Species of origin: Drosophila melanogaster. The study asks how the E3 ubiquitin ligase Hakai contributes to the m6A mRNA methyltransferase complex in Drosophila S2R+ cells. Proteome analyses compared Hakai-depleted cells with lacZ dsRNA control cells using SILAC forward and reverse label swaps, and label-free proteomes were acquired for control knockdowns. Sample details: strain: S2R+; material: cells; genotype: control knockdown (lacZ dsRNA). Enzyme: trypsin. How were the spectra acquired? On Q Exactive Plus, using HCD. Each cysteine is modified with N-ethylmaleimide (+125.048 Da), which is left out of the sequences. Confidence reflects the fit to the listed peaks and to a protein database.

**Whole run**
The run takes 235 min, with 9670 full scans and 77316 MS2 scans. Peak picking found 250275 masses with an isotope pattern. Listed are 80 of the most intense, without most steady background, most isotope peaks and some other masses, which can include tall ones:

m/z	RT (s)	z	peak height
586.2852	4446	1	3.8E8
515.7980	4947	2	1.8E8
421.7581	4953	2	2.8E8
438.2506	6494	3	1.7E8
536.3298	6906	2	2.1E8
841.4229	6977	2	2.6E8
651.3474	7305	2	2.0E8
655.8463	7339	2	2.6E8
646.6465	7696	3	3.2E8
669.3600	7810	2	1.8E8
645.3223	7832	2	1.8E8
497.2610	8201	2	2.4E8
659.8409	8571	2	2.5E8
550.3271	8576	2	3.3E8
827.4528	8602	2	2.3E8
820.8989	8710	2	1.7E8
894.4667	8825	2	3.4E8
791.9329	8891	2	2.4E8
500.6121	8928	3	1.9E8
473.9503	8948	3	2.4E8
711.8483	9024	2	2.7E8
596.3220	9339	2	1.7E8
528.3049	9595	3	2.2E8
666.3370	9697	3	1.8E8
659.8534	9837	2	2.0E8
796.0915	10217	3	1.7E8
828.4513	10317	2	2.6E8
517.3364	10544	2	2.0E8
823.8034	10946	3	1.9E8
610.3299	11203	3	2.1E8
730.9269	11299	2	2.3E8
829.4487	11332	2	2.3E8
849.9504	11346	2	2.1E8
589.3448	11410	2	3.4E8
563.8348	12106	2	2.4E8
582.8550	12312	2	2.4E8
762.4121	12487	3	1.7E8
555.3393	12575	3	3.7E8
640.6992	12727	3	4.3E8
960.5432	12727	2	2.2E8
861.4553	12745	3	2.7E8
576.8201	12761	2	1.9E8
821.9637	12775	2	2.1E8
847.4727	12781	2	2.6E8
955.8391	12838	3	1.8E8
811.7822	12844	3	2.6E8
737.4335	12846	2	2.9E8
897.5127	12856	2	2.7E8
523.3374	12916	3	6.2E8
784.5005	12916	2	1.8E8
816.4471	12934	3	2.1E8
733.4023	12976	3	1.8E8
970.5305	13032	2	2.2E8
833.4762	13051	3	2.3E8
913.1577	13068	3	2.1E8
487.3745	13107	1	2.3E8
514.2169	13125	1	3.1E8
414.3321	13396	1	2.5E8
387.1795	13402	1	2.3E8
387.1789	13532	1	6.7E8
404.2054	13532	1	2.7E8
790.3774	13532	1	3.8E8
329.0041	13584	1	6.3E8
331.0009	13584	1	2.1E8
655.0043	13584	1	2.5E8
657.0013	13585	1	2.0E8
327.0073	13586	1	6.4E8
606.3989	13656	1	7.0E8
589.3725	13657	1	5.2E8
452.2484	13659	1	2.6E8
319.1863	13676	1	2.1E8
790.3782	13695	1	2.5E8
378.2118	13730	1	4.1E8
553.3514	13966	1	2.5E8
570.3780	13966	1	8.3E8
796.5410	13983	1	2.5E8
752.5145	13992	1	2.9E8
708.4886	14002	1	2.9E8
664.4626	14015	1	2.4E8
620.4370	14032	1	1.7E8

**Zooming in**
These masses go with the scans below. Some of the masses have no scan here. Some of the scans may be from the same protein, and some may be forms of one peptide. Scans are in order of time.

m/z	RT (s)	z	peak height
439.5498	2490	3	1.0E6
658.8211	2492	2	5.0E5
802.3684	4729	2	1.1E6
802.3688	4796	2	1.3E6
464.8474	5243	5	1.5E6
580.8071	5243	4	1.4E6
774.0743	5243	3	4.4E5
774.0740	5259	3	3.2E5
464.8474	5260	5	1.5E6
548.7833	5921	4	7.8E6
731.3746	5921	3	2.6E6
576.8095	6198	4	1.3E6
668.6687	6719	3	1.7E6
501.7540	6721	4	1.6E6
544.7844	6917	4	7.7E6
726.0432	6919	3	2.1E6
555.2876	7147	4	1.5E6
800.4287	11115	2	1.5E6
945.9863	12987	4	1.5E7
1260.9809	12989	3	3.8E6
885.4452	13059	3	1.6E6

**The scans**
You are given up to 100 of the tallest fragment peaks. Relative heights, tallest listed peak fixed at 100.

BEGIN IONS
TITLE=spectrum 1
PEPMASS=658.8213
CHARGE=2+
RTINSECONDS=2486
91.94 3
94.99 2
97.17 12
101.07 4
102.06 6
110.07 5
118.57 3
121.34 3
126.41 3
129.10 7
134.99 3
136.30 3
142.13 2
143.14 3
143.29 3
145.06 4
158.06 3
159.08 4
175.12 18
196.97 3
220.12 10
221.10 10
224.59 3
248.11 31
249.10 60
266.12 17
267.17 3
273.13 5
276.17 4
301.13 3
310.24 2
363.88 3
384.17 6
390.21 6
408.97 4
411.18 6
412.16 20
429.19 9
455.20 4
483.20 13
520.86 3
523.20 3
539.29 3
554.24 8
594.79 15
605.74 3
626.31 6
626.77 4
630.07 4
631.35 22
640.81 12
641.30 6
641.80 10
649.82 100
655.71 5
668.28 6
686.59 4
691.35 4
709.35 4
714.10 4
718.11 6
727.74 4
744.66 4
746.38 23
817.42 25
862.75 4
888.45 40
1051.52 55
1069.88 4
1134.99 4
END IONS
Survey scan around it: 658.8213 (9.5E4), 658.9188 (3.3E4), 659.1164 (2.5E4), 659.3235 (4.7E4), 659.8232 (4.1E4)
Sequence: QHYAADQINTR
Chance of being right: 99%
Matched peaks:
mz,ion
101.07,a_1
110.07,imm. H
175.12,y_1
248.11,b_2-H2O
249.10,b_2-NH3
266.12,b_2
273.13,internal-HY-CO
276.17,y_2
301.13,internal-HY
390.21,y_3
411.18,b_3-H2O
412.16,b_3-NH3
429.19,b_3
483.20,b_4-NH3
554.24,b_5-NH3
594.79,y_10 2+
631.35,y_5
649.82,parent-H2O 2+
668.28,b_6-H2O
746.38,y_6
817.42,y_7
888.45,y_8
1051.52,y_9

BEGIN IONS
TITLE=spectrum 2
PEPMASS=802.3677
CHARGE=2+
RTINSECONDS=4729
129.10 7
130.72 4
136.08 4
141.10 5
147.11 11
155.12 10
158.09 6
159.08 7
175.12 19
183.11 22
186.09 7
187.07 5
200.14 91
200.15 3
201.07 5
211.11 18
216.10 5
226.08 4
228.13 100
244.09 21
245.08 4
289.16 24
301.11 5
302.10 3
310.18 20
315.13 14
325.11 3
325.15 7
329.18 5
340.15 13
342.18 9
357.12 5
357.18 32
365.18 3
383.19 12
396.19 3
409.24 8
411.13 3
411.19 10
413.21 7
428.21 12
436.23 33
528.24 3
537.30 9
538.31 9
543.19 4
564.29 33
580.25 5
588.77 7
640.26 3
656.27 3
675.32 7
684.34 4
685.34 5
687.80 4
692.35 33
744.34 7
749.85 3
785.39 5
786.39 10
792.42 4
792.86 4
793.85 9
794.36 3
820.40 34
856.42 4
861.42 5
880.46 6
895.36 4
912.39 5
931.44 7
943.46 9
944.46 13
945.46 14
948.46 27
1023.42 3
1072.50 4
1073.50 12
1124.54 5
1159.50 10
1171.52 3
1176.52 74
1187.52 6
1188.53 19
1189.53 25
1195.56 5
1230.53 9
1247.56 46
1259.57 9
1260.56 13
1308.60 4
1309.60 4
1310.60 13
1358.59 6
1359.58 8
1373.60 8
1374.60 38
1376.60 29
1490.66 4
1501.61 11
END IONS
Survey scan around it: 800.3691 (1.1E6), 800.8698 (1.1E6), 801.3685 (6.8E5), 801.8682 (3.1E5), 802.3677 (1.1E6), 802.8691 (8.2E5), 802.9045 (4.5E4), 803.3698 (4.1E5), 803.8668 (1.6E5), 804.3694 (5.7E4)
Sequence: LNEACQQQQFNR
Chance of being right: 99%
Matched peaks:
mz,ion
158.09,y_1-NH3
175.12,y_1
200.14,a_2
211.11,b_2-NH3
216.10,internal-NE-CO
226.08,internal-NE-H2O
228.13,b_2
244.09,internal-NE
289.16,y_2
315.13,internal-NEA
329.18,a_3
340.15,b_3-NH3
357.12,internal-CQ
357.18,b_3
411.19,b_4-NH3
428.21,b_4
436.23,y_3
543.19,internal-NEAC
564.29,y_4
580.25,y_8-NH3 2+
588.77,y_8 2+
656.27,b_5
675.32,y_5-NH3
692.35,y_5
793.85,parent-NH3 2+
820.40,y_6
895.36,b_7-NH3
912.39,b_7
931.44,y_7-NH3
948.46,y_7
1023.42,b_8-NH3
1159.50,y_8-NH3
1176.52,y_8
1230.53,y_9-NH3
1247.56,y_9
1358.59,y_10-H2O
1359.58,y_10-NH3
1376.60,y_10
1490.66,y_11

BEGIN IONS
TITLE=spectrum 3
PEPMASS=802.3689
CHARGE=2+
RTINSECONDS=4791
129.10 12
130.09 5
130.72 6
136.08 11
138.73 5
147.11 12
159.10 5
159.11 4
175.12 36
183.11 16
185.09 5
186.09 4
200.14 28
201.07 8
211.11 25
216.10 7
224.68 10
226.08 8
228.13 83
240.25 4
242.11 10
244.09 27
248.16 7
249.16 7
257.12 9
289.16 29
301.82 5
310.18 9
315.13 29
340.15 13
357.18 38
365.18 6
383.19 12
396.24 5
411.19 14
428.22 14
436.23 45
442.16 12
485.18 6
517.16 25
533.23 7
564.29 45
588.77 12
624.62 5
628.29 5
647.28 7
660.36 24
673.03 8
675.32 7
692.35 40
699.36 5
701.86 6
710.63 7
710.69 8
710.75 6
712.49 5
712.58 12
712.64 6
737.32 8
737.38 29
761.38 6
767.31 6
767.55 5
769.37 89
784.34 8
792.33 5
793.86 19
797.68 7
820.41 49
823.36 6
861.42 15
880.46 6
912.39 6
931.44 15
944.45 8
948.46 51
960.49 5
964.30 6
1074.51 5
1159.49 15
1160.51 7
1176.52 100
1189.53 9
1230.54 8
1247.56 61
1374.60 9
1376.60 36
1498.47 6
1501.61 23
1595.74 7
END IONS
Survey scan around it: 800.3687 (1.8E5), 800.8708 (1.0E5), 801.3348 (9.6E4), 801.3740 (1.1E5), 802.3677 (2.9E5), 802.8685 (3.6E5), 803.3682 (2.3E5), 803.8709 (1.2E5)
The same precursor as scan 2. Recurring here: that scan's y_4, y_5, y_6, y_7, y_8, y_8 2+, y_9 and y_10.
Sequence: LNEACQQQQFNR
Chance of being right: 99%
Matched peaks:
mz,ion
175.12,y_1
200.14,a_2
211.11,b_2-NH3
216.10,internal-NE-CO
226.08,internal-NE-H2O
228.13,b_2
244.09,internal-NE
257.12,internal-QQ
289.16,y_2
315.13,internal-NEA
340.15,b_3-NH3
357.18,b_3
411.19,b_4-NH3
428.22,b_4
436.23,y_3
485.18,internal-CQQ
564.29,y_4
588.77,y_8 2+
675.32,y_5-NH3
692.35,y_5
737.32,y_11-NH3 2+
767.31,b_6-NH3
784.34,b_6
793.86,parent-NH3 2+
820.41,y_6
912.39,b_7
931.44,y_7-NH3
948.46,y_7
1159.49,y_8-NH3
1176.52,y_8
1230.54,y_9-NH3
1247.56,y_9
1376.60,y_10

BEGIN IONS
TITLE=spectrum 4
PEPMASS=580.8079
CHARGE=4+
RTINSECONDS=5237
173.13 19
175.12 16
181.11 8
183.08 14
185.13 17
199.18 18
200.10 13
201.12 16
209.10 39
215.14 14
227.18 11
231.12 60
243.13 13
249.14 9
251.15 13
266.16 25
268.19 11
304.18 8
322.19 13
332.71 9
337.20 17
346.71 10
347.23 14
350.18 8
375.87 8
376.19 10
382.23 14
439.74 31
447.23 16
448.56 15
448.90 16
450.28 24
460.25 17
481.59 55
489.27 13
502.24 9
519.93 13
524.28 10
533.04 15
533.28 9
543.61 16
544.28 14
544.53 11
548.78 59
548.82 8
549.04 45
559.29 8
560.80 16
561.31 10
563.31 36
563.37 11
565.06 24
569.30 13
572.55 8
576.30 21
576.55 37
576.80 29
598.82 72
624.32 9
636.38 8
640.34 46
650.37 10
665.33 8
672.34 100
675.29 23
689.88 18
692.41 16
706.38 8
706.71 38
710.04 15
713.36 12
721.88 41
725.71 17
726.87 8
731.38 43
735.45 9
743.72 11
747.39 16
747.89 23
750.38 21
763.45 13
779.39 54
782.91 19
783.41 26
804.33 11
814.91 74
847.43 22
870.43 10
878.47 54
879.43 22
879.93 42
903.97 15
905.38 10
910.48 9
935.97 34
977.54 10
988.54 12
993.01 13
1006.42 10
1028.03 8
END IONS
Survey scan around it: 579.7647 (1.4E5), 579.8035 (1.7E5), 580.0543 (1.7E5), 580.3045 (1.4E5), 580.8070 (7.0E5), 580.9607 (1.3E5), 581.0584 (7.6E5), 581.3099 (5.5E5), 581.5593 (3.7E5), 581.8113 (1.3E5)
Sequence: KHALLEADVM[Oxidation]AHQDRIESIK
Chance of being right: 99%
Matched peaks:
mz,ion
173.13,internal-SI-CO
181.11,internal-HA-CO
185.13,internal-AL
199.18,internal-LL-CO
201.12,internal-SI
209.10,internal-HA
215.14,internal-LE-CO
227.18,internal-LL
243.13,internal-LE
249.14,b_2-NH3
266.16,b_2
322.19,internal-HAL
337.20,b_3
346.71,b_6 2+
347.23,y_3
375.87,y_9 3+
382.23,b_7 2+
439.74,b_8 2+
448.56,y_11 3+
448.90,y_11 3+ isotope
450.28,b_4
481.59,y_12 3+
489.27,b_9 2+
519.93,y_13 3+
543.61,y_14 3+
548.78,y_19 4+
549.04,y_19 4+ isotope
563.31,y_9 2+
563.37,b_5
576.30,parent-H2O 4+
576.55,parent-NH3 4+
576.80,parent-NH3 4+ isotope
598.82,y_10 2+
624.32,y_16 3+
640.34,y_11-CH4SO 2+
672.34,y_11 2+
689.88,y_12-CH4SO 2+
692.41,b_6
713.36,y_12-NH3 2+
721.88,y_12 2+
731.38,y_19 3+
735.45,a_7
747.39,y_13-CH4SO 2+
747.89,y_13-CH4SO 2+ isotope
763.45,b_7
779.39,y_13 2+
782.91,y_14-CH4SO 2+
783.41,y_14-CH4SO 2+ isotope
814.91,y_14 2+
847.43,y_15-CH4SO 2+
870.43,y_15-H2O 2+
878.47,b_8
879.43,y_15 2+
879.93,y_15 2+ isotope
903.97,y_16-CH4SO 2+
935.97,y_16 2+
977.54,b_9
988.54,y_8
1028.03,y_18 2+

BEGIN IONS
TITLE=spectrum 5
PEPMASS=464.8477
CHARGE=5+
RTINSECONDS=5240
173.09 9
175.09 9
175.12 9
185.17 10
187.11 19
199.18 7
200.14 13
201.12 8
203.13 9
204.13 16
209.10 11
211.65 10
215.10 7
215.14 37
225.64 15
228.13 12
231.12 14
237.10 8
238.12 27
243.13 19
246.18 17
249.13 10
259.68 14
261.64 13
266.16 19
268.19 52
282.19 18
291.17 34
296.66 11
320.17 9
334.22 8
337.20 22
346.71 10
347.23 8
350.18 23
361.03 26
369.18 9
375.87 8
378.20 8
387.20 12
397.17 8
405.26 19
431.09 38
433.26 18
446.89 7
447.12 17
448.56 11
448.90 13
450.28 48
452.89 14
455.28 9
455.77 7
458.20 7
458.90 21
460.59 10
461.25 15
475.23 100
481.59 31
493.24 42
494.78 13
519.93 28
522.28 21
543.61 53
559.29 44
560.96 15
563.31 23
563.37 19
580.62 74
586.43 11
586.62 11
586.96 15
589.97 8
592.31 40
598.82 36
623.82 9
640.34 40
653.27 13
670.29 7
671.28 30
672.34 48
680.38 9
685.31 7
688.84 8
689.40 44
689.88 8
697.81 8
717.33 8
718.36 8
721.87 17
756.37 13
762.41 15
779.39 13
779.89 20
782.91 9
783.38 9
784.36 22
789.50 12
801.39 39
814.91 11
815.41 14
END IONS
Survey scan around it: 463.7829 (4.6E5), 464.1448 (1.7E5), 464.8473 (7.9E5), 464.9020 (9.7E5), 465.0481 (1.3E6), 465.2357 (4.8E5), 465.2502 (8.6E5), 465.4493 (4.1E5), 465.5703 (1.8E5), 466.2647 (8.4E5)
Same neutral mass as scan 4, at another charge and at about the same time. The peaks in common include that scan's y_11 2+, y_11 3+, y_12 2+, y_12 3+, y_13 2+, y_13 3+, y_14 2+ and y_14 3+.
Sequence: KHALLEADVM[Oxidation]AHQDRIESIK
Chance of being right: 99%
Matched peaks:
mz,ion
225.64,b_4 2+
249.13,b_2-NH3
266.16,b_2
282.19,b_5 2+
320.17,b_3-NH3
337.20,b_3
346.71,b_6 2+
347.23,y_3
375.87,y_9 3+
433.26,b_4-NH3
448.56,y_11 3+
448.90,y_11 3+ isotope
450.28,b_4
461.25,parent-H2O 5+
481.59,y_12 3+
494.78,y_8 2+
519.93,y_13 3+
543.61,y_14 3+
563.31,y_9 2+
563.37,b_5
586.62,y_15 3+
586.96,y_15 3+ isotope
598.82,y_10 2+
640.34,y_11-CH4SO 2+
672.34,y_11 2+
689.88,y_12-CH4SO 2+
721.87,y_12 2+
779.39,y_13 2+
779.89,y_13 2+ isotope
782.91,y_14-CH4SO 2+
814.91,y_14 2+
815.41,y_14 2+ isotope

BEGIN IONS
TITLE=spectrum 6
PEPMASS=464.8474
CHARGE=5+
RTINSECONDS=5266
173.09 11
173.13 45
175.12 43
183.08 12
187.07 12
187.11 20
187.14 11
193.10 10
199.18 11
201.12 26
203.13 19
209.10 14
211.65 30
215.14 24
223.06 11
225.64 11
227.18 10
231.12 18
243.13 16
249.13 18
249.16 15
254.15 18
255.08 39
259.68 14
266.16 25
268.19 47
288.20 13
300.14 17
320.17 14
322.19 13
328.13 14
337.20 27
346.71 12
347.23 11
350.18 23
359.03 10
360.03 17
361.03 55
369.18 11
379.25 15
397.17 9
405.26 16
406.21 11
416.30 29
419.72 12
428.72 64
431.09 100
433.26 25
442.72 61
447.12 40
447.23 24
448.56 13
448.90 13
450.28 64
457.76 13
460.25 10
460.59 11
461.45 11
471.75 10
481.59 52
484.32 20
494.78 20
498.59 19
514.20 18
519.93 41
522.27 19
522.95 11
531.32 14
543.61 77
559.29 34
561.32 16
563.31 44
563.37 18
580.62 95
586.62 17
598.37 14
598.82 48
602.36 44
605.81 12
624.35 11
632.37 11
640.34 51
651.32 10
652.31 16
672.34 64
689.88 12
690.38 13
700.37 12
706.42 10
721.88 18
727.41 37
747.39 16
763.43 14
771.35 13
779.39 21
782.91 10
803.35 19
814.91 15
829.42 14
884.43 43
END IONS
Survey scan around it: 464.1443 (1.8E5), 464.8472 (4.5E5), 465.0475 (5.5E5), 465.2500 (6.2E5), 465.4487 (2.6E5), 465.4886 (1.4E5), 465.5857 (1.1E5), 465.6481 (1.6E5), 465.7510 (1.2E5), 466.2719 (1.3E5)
The same precursor as scan 5 and at about the same time. Shared peaks include scan 5's y_11 3+, y_12 2+, y_12 3+, y_13 2+, y_13 3+, y_14 2+, y_14 3+ and y_15 3+.
Sequence: KHALLEADVM[Oxidation]AHQDRIESIK
Chance of being right: 99%
Matched peaks:
mz,ion
225.64,b_4 2+
249.13,b_2-NH3
249.16,y_6 3+
266.16,b_2
320.17,b_3-NH3
322.19,internal-HAL
337.20,b_3
346.71,b_6 2+
347.23,y_3
433.26,b_4-NH3
448.56,y_11 3+
448.90,y_11 3+ isotope
450.28,b_4
461.45,parent-NH3 5+
481.59,y_12 3+
494.78,y_8 2+
519.93,y_13 3+
543.61,y_14 3+
563.31,y_9 2+
563.37,b_5
586.62,y_15 3+
598.82,y_10 2+
640.34,y_11-CH4SO 2+
672.34,y_11 2+
689.88,y_12-CH4SO 2+
690.38,y_12-CH4SO 2+ isotope
721.88,y_12 2+
747.39,y_13-CH4SO 2+
779.39,y_13 2+
782.91,y_14-CH4SO 2+
814.91,y_14 2+

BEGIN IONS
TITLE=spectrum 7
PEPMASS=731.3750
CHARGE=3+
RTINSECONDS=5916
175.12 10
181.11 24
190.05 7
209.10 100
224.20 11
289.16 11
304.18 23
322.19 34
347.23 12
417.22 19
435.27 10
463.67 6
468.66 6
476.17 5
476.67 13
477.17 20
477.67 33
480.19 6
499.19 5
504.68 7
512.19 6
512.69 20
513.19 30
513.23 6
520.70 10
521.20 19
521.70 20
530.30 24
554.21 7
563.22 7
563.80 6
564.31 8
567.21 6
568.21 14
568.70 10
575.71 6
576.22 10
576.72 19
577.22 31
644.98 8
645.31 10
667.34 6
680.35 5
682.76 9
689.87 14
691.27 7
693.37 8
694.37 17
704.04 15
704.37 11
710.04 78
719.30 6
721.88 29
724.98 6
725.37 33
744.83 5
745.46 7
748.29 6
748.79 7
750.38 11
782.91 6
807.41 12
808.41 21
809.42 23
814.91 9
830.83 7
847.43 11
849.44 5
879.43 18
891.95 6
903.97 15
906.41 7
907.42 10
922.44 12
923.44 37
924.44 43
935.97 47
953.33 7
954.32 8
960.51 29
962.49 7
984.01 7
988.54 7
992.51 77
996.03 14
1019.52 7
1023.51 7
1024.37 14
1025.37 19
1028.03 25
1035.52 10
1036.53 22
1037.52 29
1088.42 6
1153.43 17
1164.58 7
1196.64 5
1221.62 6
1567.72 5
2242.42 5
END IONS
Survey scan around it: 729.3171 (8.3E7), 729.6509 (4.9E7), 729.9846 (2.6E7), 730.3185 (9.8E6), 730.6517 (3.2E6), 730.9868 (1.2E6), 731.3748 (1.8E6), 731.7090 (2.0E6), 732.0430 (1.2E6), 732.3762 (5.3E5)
Against scan 6, the neutral mass is about 128.10 Da lighter. The peaks in common include that scan's y_3, y_12 2+ and y_14 2+. Moved by the same mass: that scan's b_3 to 209.10 (b_2 here), b_4 to 322.19 (b_3 here), b_5 to 435.27 (b_4 here).
Sequence: HALLEADVM[Oxidation]AHQDRIESIK
Chance of being right: 99%
Matched peaks:
mz,ion
181.11,a_2
209.10,b_2
304.18,b_3-H2O
322.19,b_3
347.23,y_3
435.27,b_4
564.31,b_5
689.87,y_12-CH4SO 2+
710.04,parent-CH4SO 3+
721.88,y_12 2+
725.37,parent-H2O 3+
745.46,y_6
750.38,b_7
782.91,y_14-CH4SO 2+
814.91,y_14 2+
847.43,y_15-CH4SO 2+
849.44,b_8
879.43,y_15 2+
903.97,y_16-CH4SO 2+
923.44,b_16 2+
935.97,y_16 2+
960.51,y_17-CH4SO 2+
988.54,y_8
992.51,y_17 2+
996.03,y_18-CH4SO 2+
1019.52,y_18-NH3 2+
1023.51,b_18 2+
1028.03,y_18 2+
1196.64,y_10

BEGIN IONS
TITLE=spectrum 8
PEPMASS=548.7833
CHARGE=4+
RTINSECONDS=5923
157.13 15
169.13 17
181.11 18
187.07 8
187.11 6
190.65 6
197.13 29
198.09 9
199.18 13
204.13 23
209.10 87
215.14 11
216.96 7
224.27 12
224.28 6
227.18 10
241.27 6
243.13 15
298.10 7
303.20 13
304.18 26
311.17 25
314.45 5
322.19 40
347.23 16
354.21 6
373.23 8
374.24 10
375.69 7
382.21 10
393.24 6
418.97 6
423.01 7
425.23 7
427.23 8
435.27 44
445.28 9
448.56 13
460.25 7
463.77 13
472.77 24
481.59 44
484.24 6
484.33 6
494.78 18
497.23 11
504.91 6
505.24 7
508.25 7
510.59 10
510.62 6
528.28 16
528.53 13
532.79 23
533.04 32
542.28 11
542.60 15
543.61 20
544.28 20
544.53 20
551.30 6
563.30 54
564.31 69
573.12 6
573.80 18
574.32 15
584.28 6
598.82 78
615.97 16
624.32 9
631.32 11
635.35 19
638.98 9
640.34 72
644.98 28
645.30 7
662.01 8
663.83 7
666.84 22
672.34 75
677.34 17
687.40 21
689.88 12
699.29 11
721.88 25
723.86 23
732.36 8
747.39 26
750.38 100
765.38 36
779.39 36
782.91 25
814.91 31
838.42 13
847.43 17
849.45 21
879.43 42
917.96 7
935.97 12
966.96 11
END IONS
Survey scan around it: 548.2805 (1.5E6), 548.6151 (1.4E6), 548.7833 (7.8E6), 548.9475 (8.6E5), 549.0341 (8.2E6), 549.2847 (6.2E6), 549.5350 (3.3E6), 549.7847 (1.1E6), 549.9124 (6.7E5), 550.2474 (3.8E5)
Same neutral mass as scan 7, in a different charge state and at about the same time. Recurring here: that scan's b_5, b_7, b_8, y_3, y_12 2+, y_14 2+, y_15 2+ and y_16 2+.
Sequence: HALLEADVM[Oxidation]AHQDRIESIK
Chance of being right: 99%
Matched peaks:
mz,ion
181.11,a_2
187.07,internal-AD
199.18,internal-LL-CO
209.10,b_2
215.14,internal-LE-CO
227.18,internal-LL
243.13,internal-LE
304.18,b_3-H2O
322.19,b_3
347.23,y_3
373.23,y_6 2+
375.69,b_7 2+
425.23,b_8 2+
435.27,b_4
448.56,y_11 3+
481.59,y_12 3+
494.78,y_8 2+
532.79,parent-CH4SO 4+
533.04,parent-CH4SO 4+ isotope
543.61,y_14 3+
544.28,parent-H2O 4+
544.53,parent-NH3 4+
563.30,y_9 2+
564.31,b_5
598.82,y_10 2+
615.97,b_16 3+
624.32,y_16 3+
635.35,b_6
640.34,y_11-CH4SO 2+
644.98,b_17 3+
662.01,y_17 3+
663.83,y_11-NH3 2+
672.34,y_11 2+
689.88,y_12-CH4SO 2+
721.88,y_12 2+
732.36,b_7-H2O
747.39,y_13-CH4SO 2+
750.38,b_7
779.39,y_13 2+
782.91,y_14-CH4SO 2+
814.91,y_14 2+
847.43,y_15-CH4SO 2+
849.45,b_8
879.43,y_15 2+
935.97,y_16 2+
966.96,b_17 2+

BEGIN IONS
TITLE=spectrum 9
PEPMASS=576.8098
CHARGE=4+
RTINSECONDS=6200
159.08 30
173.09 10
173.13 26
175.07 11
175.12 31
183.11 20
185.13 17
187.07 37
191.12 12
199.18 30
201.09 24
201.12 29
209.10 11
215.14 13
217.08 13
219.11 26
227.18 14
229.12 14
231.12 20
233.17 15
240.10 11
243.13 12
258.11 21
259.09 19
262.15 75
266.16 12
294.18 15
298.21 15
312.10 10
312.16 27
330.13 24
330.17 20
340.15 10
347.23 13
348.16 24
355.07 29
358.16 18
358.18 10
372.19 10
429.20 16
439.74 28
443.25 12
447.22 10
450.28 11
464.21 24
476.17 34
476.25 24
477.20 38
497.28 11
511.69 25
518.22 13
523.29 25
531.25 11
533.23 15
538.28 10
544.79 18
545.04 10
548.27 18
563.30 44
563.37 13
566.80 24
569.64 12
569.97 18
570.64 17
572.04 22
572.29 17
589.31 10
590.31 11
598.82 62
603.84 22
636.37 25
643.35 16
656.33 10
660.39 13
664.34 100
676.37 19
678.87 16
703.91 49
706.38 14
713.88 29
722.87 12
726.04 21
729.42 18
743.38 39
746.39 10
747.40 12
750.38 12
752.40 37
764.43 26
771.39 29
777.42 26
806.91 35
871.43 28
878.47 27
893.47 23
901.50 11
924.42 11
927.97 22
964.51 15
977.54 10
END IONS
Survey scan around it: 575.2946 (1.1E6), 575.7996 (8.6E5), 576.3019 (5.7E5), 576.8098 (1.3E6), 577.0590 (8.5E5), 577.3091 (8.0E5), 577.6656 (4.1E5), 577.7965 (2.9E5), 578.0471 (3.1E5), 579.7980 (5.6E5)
Compared with scan 6, the neutral mass is about 15.99 Da lighter. Shared peaks include scan 6's b_2, b_4, b_5, y_3, y_9 2+ and y_10 2+. Moved by the same mass, divided by the ion's charge: scan 6's y_11 2+ to 664.34, y_12 2+ to 713.88, y_12 3+ to 476.25, y_13 2+ to 771.39, y_14 2+ to 806.91.
Sequence: KHALLEADVMAHQDRIESIK
Chance of being right: 99%
Matched peaks:
mz,ion
266.16,b_2
298.21,internal-ALL
312.16,internal-IES-H2O
330.17,internal-IES
347.23,y_3
429.20,internal-LEAD
439.74,b_8 2+
443.25,internal-IESI
450.28,b_4
476.25,y_12 3+
538.28,y_14 3+
544.79,y_19 4+
545.04,y_19 4+ isotope
563.30,y_9 2+
563.37,b_5
590.31,b_11 2+
598.82,y_10 2+
664.34,y_11 2+
713.88,y_12 2+
722.87,b_13 2+
726.04,y_19 3+
771.39,y_13 2+
806.91,y_14 2+
871.43,y_15 2+
878.47,b_8
927.97,y_16 2+
977.54,b_9
Probably co-isolated: DAAEQLTQFK, 2+, precursor 575.79. Ions: b_2 187.07, b_3 258.11, y_2 294.18, y_4 523.29, y_5 636.37, y_6 764.43, y_7 893.47, y_8 964.51

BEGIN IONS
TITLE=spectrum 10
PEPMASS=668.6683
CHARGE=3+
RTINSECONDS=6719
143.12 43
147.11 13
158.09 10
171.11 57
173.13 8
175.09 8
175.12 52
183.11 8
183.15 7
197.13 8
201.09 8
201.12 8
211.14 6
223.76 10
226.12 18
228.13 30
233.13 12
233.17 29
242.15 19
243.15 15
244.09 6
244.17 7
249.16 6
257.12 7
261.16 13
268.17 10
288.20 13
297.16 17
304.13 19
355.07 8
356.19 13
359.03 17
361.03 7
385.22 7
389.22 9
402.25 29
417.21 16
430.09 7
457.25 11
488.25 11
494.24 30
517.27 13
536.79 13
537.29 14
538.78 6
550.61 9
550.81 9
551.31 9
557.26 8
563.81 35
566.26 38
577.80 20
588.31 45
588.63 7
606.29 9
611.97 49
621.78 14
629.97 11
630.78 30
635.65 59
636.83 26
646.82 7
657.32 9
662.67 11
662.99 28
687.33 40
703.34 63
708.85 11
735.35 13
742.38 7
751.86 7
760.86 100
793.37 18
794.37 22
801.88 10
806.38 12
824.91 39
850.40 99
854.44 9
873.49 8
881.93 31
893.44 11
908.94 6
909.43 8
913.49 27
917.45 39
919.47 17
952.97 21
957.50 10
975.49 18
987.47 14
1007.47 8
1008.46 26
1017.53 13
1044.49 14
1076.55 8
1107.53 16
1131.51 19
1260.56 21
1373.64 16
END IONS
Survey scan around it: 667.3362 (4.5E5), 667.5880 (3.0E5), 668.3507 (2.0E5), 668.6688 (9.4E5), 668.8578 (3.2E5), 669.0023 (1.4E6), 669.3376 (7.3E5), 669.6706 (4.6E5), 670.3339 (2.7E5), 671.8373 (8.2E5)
Sequence: VAANKFIESGHFDADNIR
Chance of being right: 99%
Matched peaks:
mz,ion
143.12,a_2
158.09,y_1-NH3
171.11,b_2
175.12,y_1
228.13,internal-NI
233.17,internal-FI-CO
242.15,b_3
243.15,internal-NK
257.12,internal-AAN
261.16,internal-FI
288.20,y_2
356.19,b_4
385.22,y_3-NH3
402.25,y_3
494.24,y_8 2+
517.27,y_4
557.26,y_10-H2O 2+
566.26,y_10 2+
577.80,b_11 2+
588.31,y_5
611.97,y_16 3+
621.78,y_11-H2O 2+
630.78,y_11 2+
635.65,y_17 3+
662.67,parent-H2O 3+
662.99,parent-NH3 3+
687.33,y_12 2+
703.34,y_6
708.85,b_13 2+
751.86,y_13-H2O 2+
760.86,y_13 2+
793.37,b_15-NH3 2+
801.88,b_15 2+
824.91,y_14 2+
850.40,y_7
873.49,b_8
881.93,y_15 2+
908.94,y_16-NH3 2+
909.43,y_16-NH3 2+ isotope
917.45,y_16 2+
952.97,y_17 2+
987.47,y_8
1017.53,b_10
1044.49,y_9
1131.51,y_10
1260.56,y_11
1373.64,y_12

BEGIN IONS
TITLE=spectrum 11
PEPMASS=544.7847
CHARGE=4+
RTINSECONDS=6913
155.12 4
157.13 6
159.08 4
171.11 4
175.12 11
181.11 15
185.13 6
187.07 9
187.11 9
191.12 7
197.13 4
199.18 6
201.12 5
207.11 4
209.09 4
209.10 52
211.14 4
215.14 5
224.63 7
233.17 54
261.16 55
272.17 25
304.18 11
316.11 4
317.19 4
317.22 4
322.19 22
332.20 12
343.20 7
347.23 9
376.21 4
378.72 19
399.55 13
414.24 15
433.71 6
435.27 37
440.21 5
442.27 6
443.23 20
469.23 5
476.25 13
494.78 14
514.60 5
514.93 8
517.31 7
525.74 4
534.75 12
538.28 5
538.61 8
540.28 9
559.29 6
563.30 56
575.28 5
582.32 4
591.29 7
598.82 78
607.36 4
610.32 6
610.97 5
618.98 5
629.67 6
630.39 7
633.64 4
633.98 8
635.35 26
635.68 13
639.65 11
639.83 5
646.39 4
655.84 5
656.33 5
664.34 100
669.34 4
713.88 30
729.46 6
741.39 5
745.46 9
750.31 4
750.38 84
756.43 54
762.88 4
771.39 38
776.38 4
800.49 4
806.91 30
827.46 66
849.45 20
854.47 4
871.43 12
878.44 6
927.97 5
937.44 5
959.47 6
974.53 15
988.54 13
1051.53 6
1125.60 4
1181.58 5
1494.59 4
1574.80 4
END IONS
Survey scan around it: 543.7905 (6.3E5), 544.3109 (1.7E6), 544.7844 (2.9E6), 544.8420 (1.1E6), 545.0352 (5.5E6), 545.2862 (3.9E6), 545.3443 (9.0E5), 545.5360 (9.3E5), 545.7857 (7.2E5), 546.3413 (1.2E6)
Against scan 7, this peptide measures about 15.99 Da lighter. Shared peaks include that scan's b_2, b_3, b_4, b_7, b_8, y_3, y_6 and y_8. Shifted by that mass, divided by the ion's charge: scan 7's y_12 2+ to 713.88, y_14 2+ to 806.91, y_15 2+ to 871.43, y_16 2+ to 927.97.
Sequence: HALLEADVMAHQDRIESIK
Chance of being right: 99%
Matched peaks:
mz,ion
157.13,internal-AL-CO
159.08,internal-AD-CO
181.11,a_2
185.13,internal-AL
187.07,internal-AD
201.12,internal-SI
209.10,b_2
304.18,b_3-H2O
316.11,internal-EAD
322.19,b_3
347.23,y_3
399.55,y_10 3+
435.27,b_4
443.23,y_11 3+
476.25,y_12 3+
494.78,y_8 2+
514.60,y_13 3+
514.93,y_13 3+ isotope
538.28,y_14 3+
538.61,y_14 3+ isotope
540.28,parent-H2O 4+
563.30,y_9 2+
598.82,y_10 2+
607.36,a_6
618.98,y_16 3+
635.35,b_6
639.65,b_17 3+
655.84,y_11-NH3 2+
656.33,y_11-NH3 2+ isotope
664.34,y_11 2+
713.88,y_12 2+
745.46,y_6
750.38,b_7
762.88,y_13-NH3 2+
771.39,y_13 2+
806.91,y_14 2+
849.45,b_8
871.43,y_15 2+
927.97,y_16 2+
988.54,y_8
1051.53,b_10
1125.60,y_9

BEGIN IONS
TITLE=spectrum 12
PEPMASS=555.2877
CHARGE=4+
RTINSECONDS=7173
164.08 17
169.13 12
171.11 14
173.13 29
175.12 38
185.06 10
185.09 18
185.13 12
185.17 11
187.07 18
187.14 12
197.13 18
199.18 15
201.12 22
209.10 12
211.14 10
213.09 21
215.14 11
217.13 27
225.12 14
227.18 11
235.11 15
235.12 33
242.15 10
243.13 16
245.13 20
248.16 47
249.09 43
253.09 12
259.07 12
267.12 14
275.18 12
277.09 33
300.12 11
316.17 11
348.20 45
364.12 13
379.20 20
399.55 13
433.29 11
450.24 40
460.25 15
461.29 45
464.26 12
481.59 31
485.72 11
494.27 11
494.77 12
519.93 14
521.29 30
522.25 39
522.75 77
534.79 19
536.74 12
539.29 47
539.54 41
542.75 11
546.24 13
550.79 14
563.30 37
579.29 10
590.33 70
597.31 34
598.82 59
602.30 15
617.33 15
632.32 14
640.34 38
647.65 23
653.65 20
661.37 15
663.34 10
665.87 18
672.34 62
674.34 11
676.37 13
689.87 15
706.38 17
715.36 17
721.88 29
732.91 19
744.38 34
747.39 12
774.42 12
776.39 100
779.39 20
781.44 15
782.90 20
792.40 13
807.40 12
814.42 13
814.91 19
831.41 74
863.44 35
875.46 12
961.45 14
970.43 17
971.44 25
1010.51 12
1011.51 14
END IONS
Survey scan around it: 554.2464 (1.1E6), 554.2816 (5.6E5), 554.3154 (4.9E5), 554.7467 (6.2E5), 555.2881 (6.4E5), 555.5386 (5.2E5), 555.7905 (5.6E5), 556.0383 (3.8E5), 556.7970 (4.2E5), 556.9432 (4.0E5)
Against scan 8, the neutral mass is about 26.02 Da heavier. The peaks in common include scan 8's y_8 2+, y_9 2+, y_10 2+, y_11 2+, y_12 2+, y_12 3+, y_13 2+ and y_14 2+. Shifted by that mass: that scan's b_2 to 235.12, b_3 to 348.20, b_4 to 461.29, b_5 to 590.33, b_6 to 661.37.
Sequence: [Delta:H(2)C(2)]-HALLEADVM[Oxidation]AHQDRIESIK
Chance of being right: 70%
Matched peaks:
mz,ion
164.08,b_1
235.12,b_2
348.20,b_3
399.55,y_10 3+
433.29,a_4
461.29,b_4
481.59,y_12 3+
494.77,y_8 2+
519.93,y_13 3+
539.29,parent-CH4SO 4+
539.54,parent-CH4SO 4+ isotope
550.79,parent-H2O 4+
563.30,y_9 2+
590.33,b_5
598.82,y_10 2+
640.34,y_11-CH4SO 2+
653.65,b_17 3+
661.37,b_6
663.34,y_11-H2O 2+
672.34,y_11 2+
689.87,y_12-CH4SO 2+
721.88,y_12 2+
747.39,y_13-CH4SO 2+
776.39,b_7
779.39,y_13 2+
814.91,y_14 2+
875.46,b_8

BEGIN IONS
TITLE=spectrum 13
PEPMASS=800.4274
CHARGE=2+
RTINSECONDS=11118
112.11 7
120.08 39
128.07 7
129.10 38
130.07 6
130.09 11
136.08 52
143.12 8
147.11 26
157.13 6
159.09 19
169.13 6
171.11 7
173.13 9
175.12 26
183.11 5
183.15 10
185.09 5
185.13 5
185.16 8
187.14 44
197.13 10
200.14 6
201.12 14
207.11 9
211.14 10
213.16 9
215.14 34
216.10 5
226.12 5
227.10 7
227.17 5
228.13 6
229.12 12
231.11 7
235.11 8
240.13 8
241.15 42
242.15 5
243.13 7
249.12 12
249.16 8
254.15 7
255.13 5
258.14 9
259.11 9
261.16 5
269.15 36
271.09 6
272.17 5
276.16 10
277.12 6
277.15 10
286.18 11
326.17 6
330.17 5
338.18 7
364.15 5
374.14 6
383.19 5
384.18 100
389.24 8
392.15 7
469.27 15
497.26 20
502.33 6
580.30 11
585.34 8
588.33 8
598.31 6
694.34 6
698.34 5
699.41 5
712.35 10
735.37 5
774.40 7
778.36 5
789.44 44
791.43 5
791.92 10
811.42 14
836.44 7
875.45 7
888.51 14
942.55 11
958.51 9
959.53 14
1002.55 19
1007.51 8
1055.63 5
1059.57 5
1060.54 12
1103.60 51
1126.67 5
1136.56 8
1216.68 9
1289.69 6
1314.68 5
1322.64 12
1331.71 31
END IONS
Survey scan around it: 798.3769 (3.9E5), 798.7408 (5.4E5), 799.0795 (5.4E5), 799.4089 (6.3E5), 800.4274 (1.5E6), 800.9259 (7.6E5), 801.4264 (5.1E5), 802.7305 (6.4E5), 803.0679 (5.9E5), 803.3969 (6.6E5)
Sequence: [Delta:H(2)C(2)]-IEDITNVGTELIEK
Chance of being right: 80%
Matched peaks:
mz,ion
112.11,a_1
129.10,y_1-H2O
130.09,y_1-NH3
147.11,y_1
187.14,internal-IT-CO
197.13,internal-IT-H2O
201.12,internal-DI-CO
215.14,internal-IT
216.10,internal-TN
227.17,internal-LI
229.12,internal-DI
241.15,a_2
243.13,internal-EL
258.14,y_2-H2O
269.15,b_2
276.16,y_2
330.17,internal-DIT
384.18,b_3
389.24,y_3
469.27,a_4
497.26,b_4
502.33,y_4
580.30,b_5-H2O
598.31,b_5
694.34,b_6-H2O
712.35,b_6
789.44,y_7
791.43,parent-H2O 2+
791.92,parent-NH3 2+
811.42,b_7
888.51,y_8
1002.55,y_9
1103.60,y_10
1216.68,y_11
1314.68,y_12-NH3
1331.71,y_12

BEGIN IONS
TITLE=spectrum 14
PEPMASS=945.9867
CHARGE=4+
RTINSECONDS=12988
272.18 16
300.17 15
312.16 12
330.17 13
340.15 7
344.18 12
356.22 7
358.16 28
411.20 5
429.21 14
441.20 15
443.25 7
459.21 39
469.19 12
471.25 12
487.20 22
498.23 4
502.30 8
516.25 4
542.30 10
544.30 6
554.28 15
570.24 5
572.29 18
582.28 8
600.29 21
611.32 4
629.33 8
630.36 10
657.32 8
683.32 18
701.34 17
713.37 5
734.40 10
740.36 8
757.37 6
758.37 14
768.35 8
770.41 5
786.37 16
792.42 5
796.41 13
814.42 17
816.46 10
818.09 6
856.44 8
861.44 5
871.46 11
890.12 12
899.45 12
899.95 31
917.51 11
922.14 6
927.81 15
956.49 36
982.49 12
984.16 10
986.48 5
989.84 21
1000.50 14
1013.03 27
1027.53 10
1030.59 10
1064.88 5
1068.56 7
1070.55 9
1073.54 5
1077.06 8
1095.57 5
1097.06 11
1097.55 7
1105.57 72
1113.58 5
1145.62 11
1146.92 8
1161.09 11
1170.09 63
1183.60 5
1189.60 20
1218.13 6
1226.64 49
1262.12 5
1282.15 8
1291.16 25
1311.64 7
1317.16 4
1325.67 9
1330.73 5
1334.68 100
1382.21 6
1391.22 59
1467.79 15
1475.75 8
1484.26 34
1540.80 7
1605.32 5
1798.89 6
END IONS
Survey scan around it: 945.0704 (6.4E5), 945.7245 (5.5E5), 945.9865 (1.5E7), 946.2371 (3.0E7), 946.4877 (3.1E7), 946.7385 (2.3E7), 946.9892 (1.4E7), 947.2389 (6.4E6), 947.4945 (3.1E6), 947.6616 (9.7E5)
Sequence: TIEDIELWLSEIEGQLLSEDHGKDLTSVQNLQK
Chance of being right: 99%
Matched peaks:
mz,ion
272.18,internal-LW-CO
300.17,internal-LW
312.16,internal-LSE-H2O
330.17,internal-LSE
340.15,internal-IED-H2O
344.18,b_3
356.22,internal-IEL
358.16,internal-IED
411.20,internal-ELW-H2O
429.21,internal-ELW
441.20,b_4-H2O
443.25,internal-LSEI
459.21,b_4
471.25,internal-IEDI
487.20,internal-EDIE
502.30,y_4
516.25,internal-WLSE
542.30,internal-IELW
544.30,a_5
554.28,b_5-H2O
572.29,b_5
630.36,y_5
683.32,b_6-H2O
701.34,b_6
734.40,y_13 2+
796.41,b_7-H2O
814.42,b_7
816.46,y_7
818.09,y_22 3+
856.44,y_15 2+
890.12,y_24 3+
899.95,y_16 2+
917.51,y_8
927.81,y_25 3+
956.49,y_17 2+
982.49,b_8-H2O
989.84,y_26 3+
1000.50,b_8
1013.03,y_18 2+
1027.53,y_27 3+
1030.59,y_9
1068.56,y_19-NH3 2+
1070.55,y_28 3+
1077.06,y_19 2+
1095.57,b_9-H2O
1097.06,y_20-NH3 2+
1105.57,y_20 2+
1113.58,b_9
1145.62,y_10
1161.09,y_21-H2O 2+
1170.09,y_21 2+
1189.60,y_31 3+
1218.13,y_22-NH3 2+
1226.64,y_22 2+
1282.15,y_23-H2O 2+
1291.16,y_23 2+
1311.64,b_11-H2O
1325.67,y_24-H2O 2+
1330.73,y_12
1334.68,y_24 2+
1382.21,y_25-H2O 2+
1391.22,y_25 2+
1467.79,y_13
1475.75,y_26-NH3 2+
1484.26,y_26 2+
1540.80,y_27 2+
1605.32,y_28 2+
1798.89,y_16

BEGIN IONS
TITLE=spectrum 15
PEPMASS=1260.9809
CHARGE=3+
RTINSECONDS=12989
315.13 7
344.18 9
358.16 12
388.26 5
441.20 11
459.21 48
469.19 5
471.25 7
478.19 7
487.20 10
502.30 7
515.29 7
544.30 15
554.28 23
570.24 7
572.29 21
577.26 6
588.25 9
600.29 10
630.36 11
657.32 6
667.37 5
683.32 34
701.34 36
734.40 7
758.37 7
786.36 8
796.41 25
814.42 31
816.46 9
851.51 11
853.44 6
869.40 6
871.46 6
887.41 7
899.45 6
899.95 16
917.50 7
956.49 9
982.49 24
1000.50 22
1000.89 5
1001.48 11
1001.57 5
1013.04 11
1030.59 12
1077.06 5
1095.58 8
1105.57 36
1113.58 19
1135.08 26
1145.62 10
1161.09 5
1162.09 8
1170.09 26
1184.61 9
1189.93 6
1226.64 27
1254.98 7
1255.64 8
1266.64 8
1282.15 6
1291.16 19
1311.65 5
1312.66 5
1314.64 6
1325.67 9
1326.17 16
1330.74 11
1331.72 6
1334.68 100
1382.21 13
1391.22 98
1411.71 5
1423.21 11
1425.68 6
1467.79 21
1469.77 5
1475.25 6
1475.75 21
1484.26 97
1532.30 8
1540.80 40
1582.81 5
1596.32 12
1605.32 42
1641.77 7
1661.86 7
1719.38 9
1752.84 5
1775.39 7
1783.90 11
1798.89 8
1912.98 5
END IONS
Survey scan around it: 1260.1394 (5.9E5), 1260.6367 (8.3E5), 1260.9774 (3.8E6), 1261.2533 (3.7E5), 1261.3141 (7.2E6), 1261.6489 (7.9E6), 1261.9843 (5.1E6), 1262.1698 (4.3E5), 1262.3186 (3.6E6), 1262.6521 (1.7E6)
Same neutral mass as scan 14, at another charge and at about the same time. The peaks in common include scan 14's y_21 2+, y_22 2+, y_23 2+, y_24 2+, y_25 2+, y_26 2+, y_27 2+ and y_28 2+.
Sequence: TIEDIELWLSEIEGQLLSEDHGKDLTSVQNLQK
Chance of being right: 99%
Matched peaks:
mz,ion
315.13,internal-EGQ
344.18,b_3
358.16,internal-IED
388.26,y_3
441.20,b_4-H2O
459.21,b_4
471.25,internal-IEDI
487.20,internal-EDIE
502.30,y_4
544.30,a_5
554.28,b_5-H2O
572.29,b_5
630.36,y_5
683.32,b_6-H2O
701.34,b_6
734.40,y_13 2+
796.41,b_7-H2O
814.42,b_7
816.46,y_7
899.95,y_16 2+
917.50,y_8
956.49,y_17 2+
982.49,b_8-H2O
1000.50,b_8
1013.04,y_18 2+
1030.59,y_9
1077.06,y_19 2+
1095.58,b_9-H2O
1105.57,y_20 2+
1113.58,b_9
1145.62,y_10
1161.09,y_21-H2O 2+
1170.09,y_21 2+
1226.64,y_22 2+
1254.98,parent-H2O 3+
1282.15,y_23-H2O 2+
1291.16,y_23 2+
1311.65,b_11-H2O
1312.66,b_11-H2O isotope
1325.67,y_24-H2O 2+
1326.17,y_24-NH3 2+
1330.74,y_12
1334.68,y_24 2+
1382.21,y_25-H2O 2+
1391.22,y_25 2+
1467.79,y_13
1475.25,y_26-H2O 2+
1475.75,y_26-NH3 2+
1484.26,y_26 2+
1540.80,y_27 2+
1582.81,y_14
1596.32,y_28-H2O 2+
1605.32,y_28 2+
1661.86,y_29 2+
1719.38,y_30 2+
1775.39,y_31-NH3 2+
1783.90,y_31 2+
1798.89,y_16

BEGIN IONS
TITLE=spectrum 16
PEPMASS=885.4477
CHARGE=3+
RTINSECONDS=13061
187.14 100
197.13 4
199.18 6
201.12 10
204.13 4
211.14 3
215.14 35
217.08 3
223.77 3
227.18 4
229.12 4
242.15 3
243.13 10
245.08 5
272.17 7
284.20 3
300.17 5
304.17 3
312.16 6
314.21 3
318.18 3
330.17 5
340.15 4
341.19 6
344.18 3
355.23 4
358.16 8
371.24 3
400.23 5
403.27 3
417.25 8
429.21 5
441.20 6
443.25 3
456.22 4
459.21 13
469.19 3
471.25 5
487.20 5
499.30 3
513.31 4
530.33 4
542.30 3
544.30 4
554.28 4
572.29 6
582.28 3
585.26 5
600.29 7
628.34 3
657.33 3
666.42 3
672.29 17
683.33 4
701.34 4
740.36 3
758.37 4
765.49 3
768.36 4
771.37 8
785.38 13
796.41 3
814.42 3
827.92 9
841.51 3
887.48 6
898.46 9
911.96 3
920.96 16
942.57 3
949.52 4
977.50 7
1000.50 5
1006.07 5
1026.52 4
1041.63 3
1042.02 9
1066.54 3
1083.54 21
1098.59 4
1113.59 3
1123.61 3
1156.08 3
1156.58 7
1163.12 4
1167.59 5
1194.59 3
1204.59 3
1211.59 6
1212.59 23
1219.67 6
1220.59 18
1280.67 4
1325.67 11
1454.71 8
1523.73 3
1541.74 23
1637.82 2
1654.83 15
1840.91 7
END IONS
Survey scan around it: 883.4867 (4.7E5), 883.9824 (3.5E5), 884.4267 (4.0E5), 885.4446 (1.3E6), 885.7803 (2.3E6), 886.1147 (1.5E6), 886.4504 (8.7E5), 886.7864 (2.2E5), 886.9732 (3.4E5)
Relative to scan 14, the neutral mass is about 1126.60 Da lighter. The peaks in common include that scan's b_3, b_4, b_5, b_6, b_7 and b_8. Moved by the same mass, divided by the ion's charge: scan 14's y_12 to 204.13 (y_2 here), y_13 to 341.19 (y_3 here), y_16 to 672.29 (y_6 here), y_24 2+ to 771.37 (y_14 2+ here), y_25 2+ to 827.92 (y_15 2+ here).
Sequence: TIEDIELWLSEIEGQLLSEDHGK
Chance of being right: 99%
Matched peaks:
mz,ion
187.14,a_2
197.13,b_2-H2O
199.18,internal-LL-CO
201.12,internal-LS
204.13,y_2
215.14,b_2
217.08,internal-SE
227.18,internal-LL
229.12,internal-DI
242.15,internal-QL
243.13,internal-IE
245.08,internal-ED
300.17,internal-LW
312.16,internal-LSE-H2O
314.21,internal-LLS
330.17,internal-LSE
340.15,internal-IED-H2O
341.19,y_3
344.18,b_3
355.23,internal-QLL
358.16,internal-IED
429.21,internal-ELW
441.20,b_4-H2O
443.25,internal-LSEI
456.22,y_4
459.21,b_4
471.25,internal-IEDI
487.20,internal-EDIE
542.30,internal-IELW
544.30,a_5
554.28,b_5-H2O
572.29,b_5
585.26,y_5
672.29,y_6
683.33,b_6-H2O
701.34,b_6
768.36,y_7-NH3
771.37,y_14 2+
785.38,y_7
796.41,b_7-H2O
814.42,b_7
827.92,y_15 2+
898.46,y_8
911.96,y_16-H2O 2+
920.96,y_16 2+
977.50,y_17 2+
1000.50,b_8
1026.52,y_9
1042.02,y_18 2+
1083.54,y_10
1156.08,y_20 2+
1156.58,y_20 2+ isotope
1211.59,y_21-H2O 2+
1212.59,y_11
1220.59,y_21 2+
1325.67,y_12
1454.71,y_13
1523.73,y_14-H2O
1541.74,y_14
1637.82,y_15-NH3
1654.83,y_15
1840.91,y_16

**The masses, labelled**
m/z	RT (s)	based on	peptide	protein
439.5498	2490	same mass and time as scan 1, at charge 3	QHYAADQINTR	alpha-Spec
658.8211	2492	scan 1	QHYAADQINTR	alpha-Spec
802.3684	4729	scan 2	LNEACQQQQFNR	alpha-Spec
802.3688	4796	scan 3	LNEACQQQQFNR	alpha-Spec
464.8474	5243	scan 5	KHALLEADVM[Oxidation]AHQDRIESIK	alpha-Spec
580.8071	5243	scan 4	KHALLEADVM[Oxidation]AHQDRIESIK	alpha-Spec
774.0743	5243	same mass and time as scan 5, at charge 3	KHALLEADVM[Oxidation]AHQDRIESIK	alpha-Spec
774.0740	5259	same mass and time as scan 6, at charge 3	KHALLEADVM[Oxidation]AHQDRIESIK	alpha-Spec
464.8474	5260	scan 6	KHALLEADVM[Oxidation]AHQDRIESIK	alpha-Spec
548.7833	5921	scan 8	HALLEADVM[Oxidation]AHQDRIESIK	alpha-Spec
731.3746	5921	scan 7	HALLEADVM[Oxidation]AHQDRIESIK	alpha-Spec
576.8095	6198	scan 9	KHALLEADVMAHQDRIESIK	alpha-Spec
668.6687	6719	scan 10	VAANKFIESGHFDADNIR	alpha-Spec
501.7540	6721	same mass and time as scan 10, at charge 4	VAANKFIESGHFDADNIR	alpha-Spec
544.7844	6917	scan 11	HALLEADVMAHQDRIESIK	alpha-Spec
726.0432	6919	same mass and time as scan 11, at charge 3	HALLEADVMAHQDRIESIK	alpha-Spec
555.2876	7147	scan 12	[Delta:H(2)C(2)]-HALLEADVM[Oxidation]AHQDRIESIK (uncertain)	alpha-Spec, if the peptide is right
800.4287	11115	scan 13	[Delta:H(2)C(2)]-IEDITNVGTELIEK (uncertain)	alpha-Spec, if the peptide is right
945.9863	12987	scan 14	TIEDIELWLSEIEGQLLSEDHGKDLTSVQNLQK	alpha-Spec
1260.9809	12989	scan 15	TIEDIELWLSEIEGQLLSEDHGKDLTSVQNLQK	alpha-Spec
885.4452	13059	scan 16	TIEDIELWLSEIEGQLLSEDHGK	alpha-Spec

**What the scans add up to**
- Scans 1, 2, 3, 4, 5, 6, 7, 8, 9, 10, 11, 14, 15 and 16: 7 peptides of Spectrin alpha chain (alpha-Spec, P13395). These scans cover residues 645-655 and 677-759 of its 2415 residues. Scans 12 and 13 may belong here too.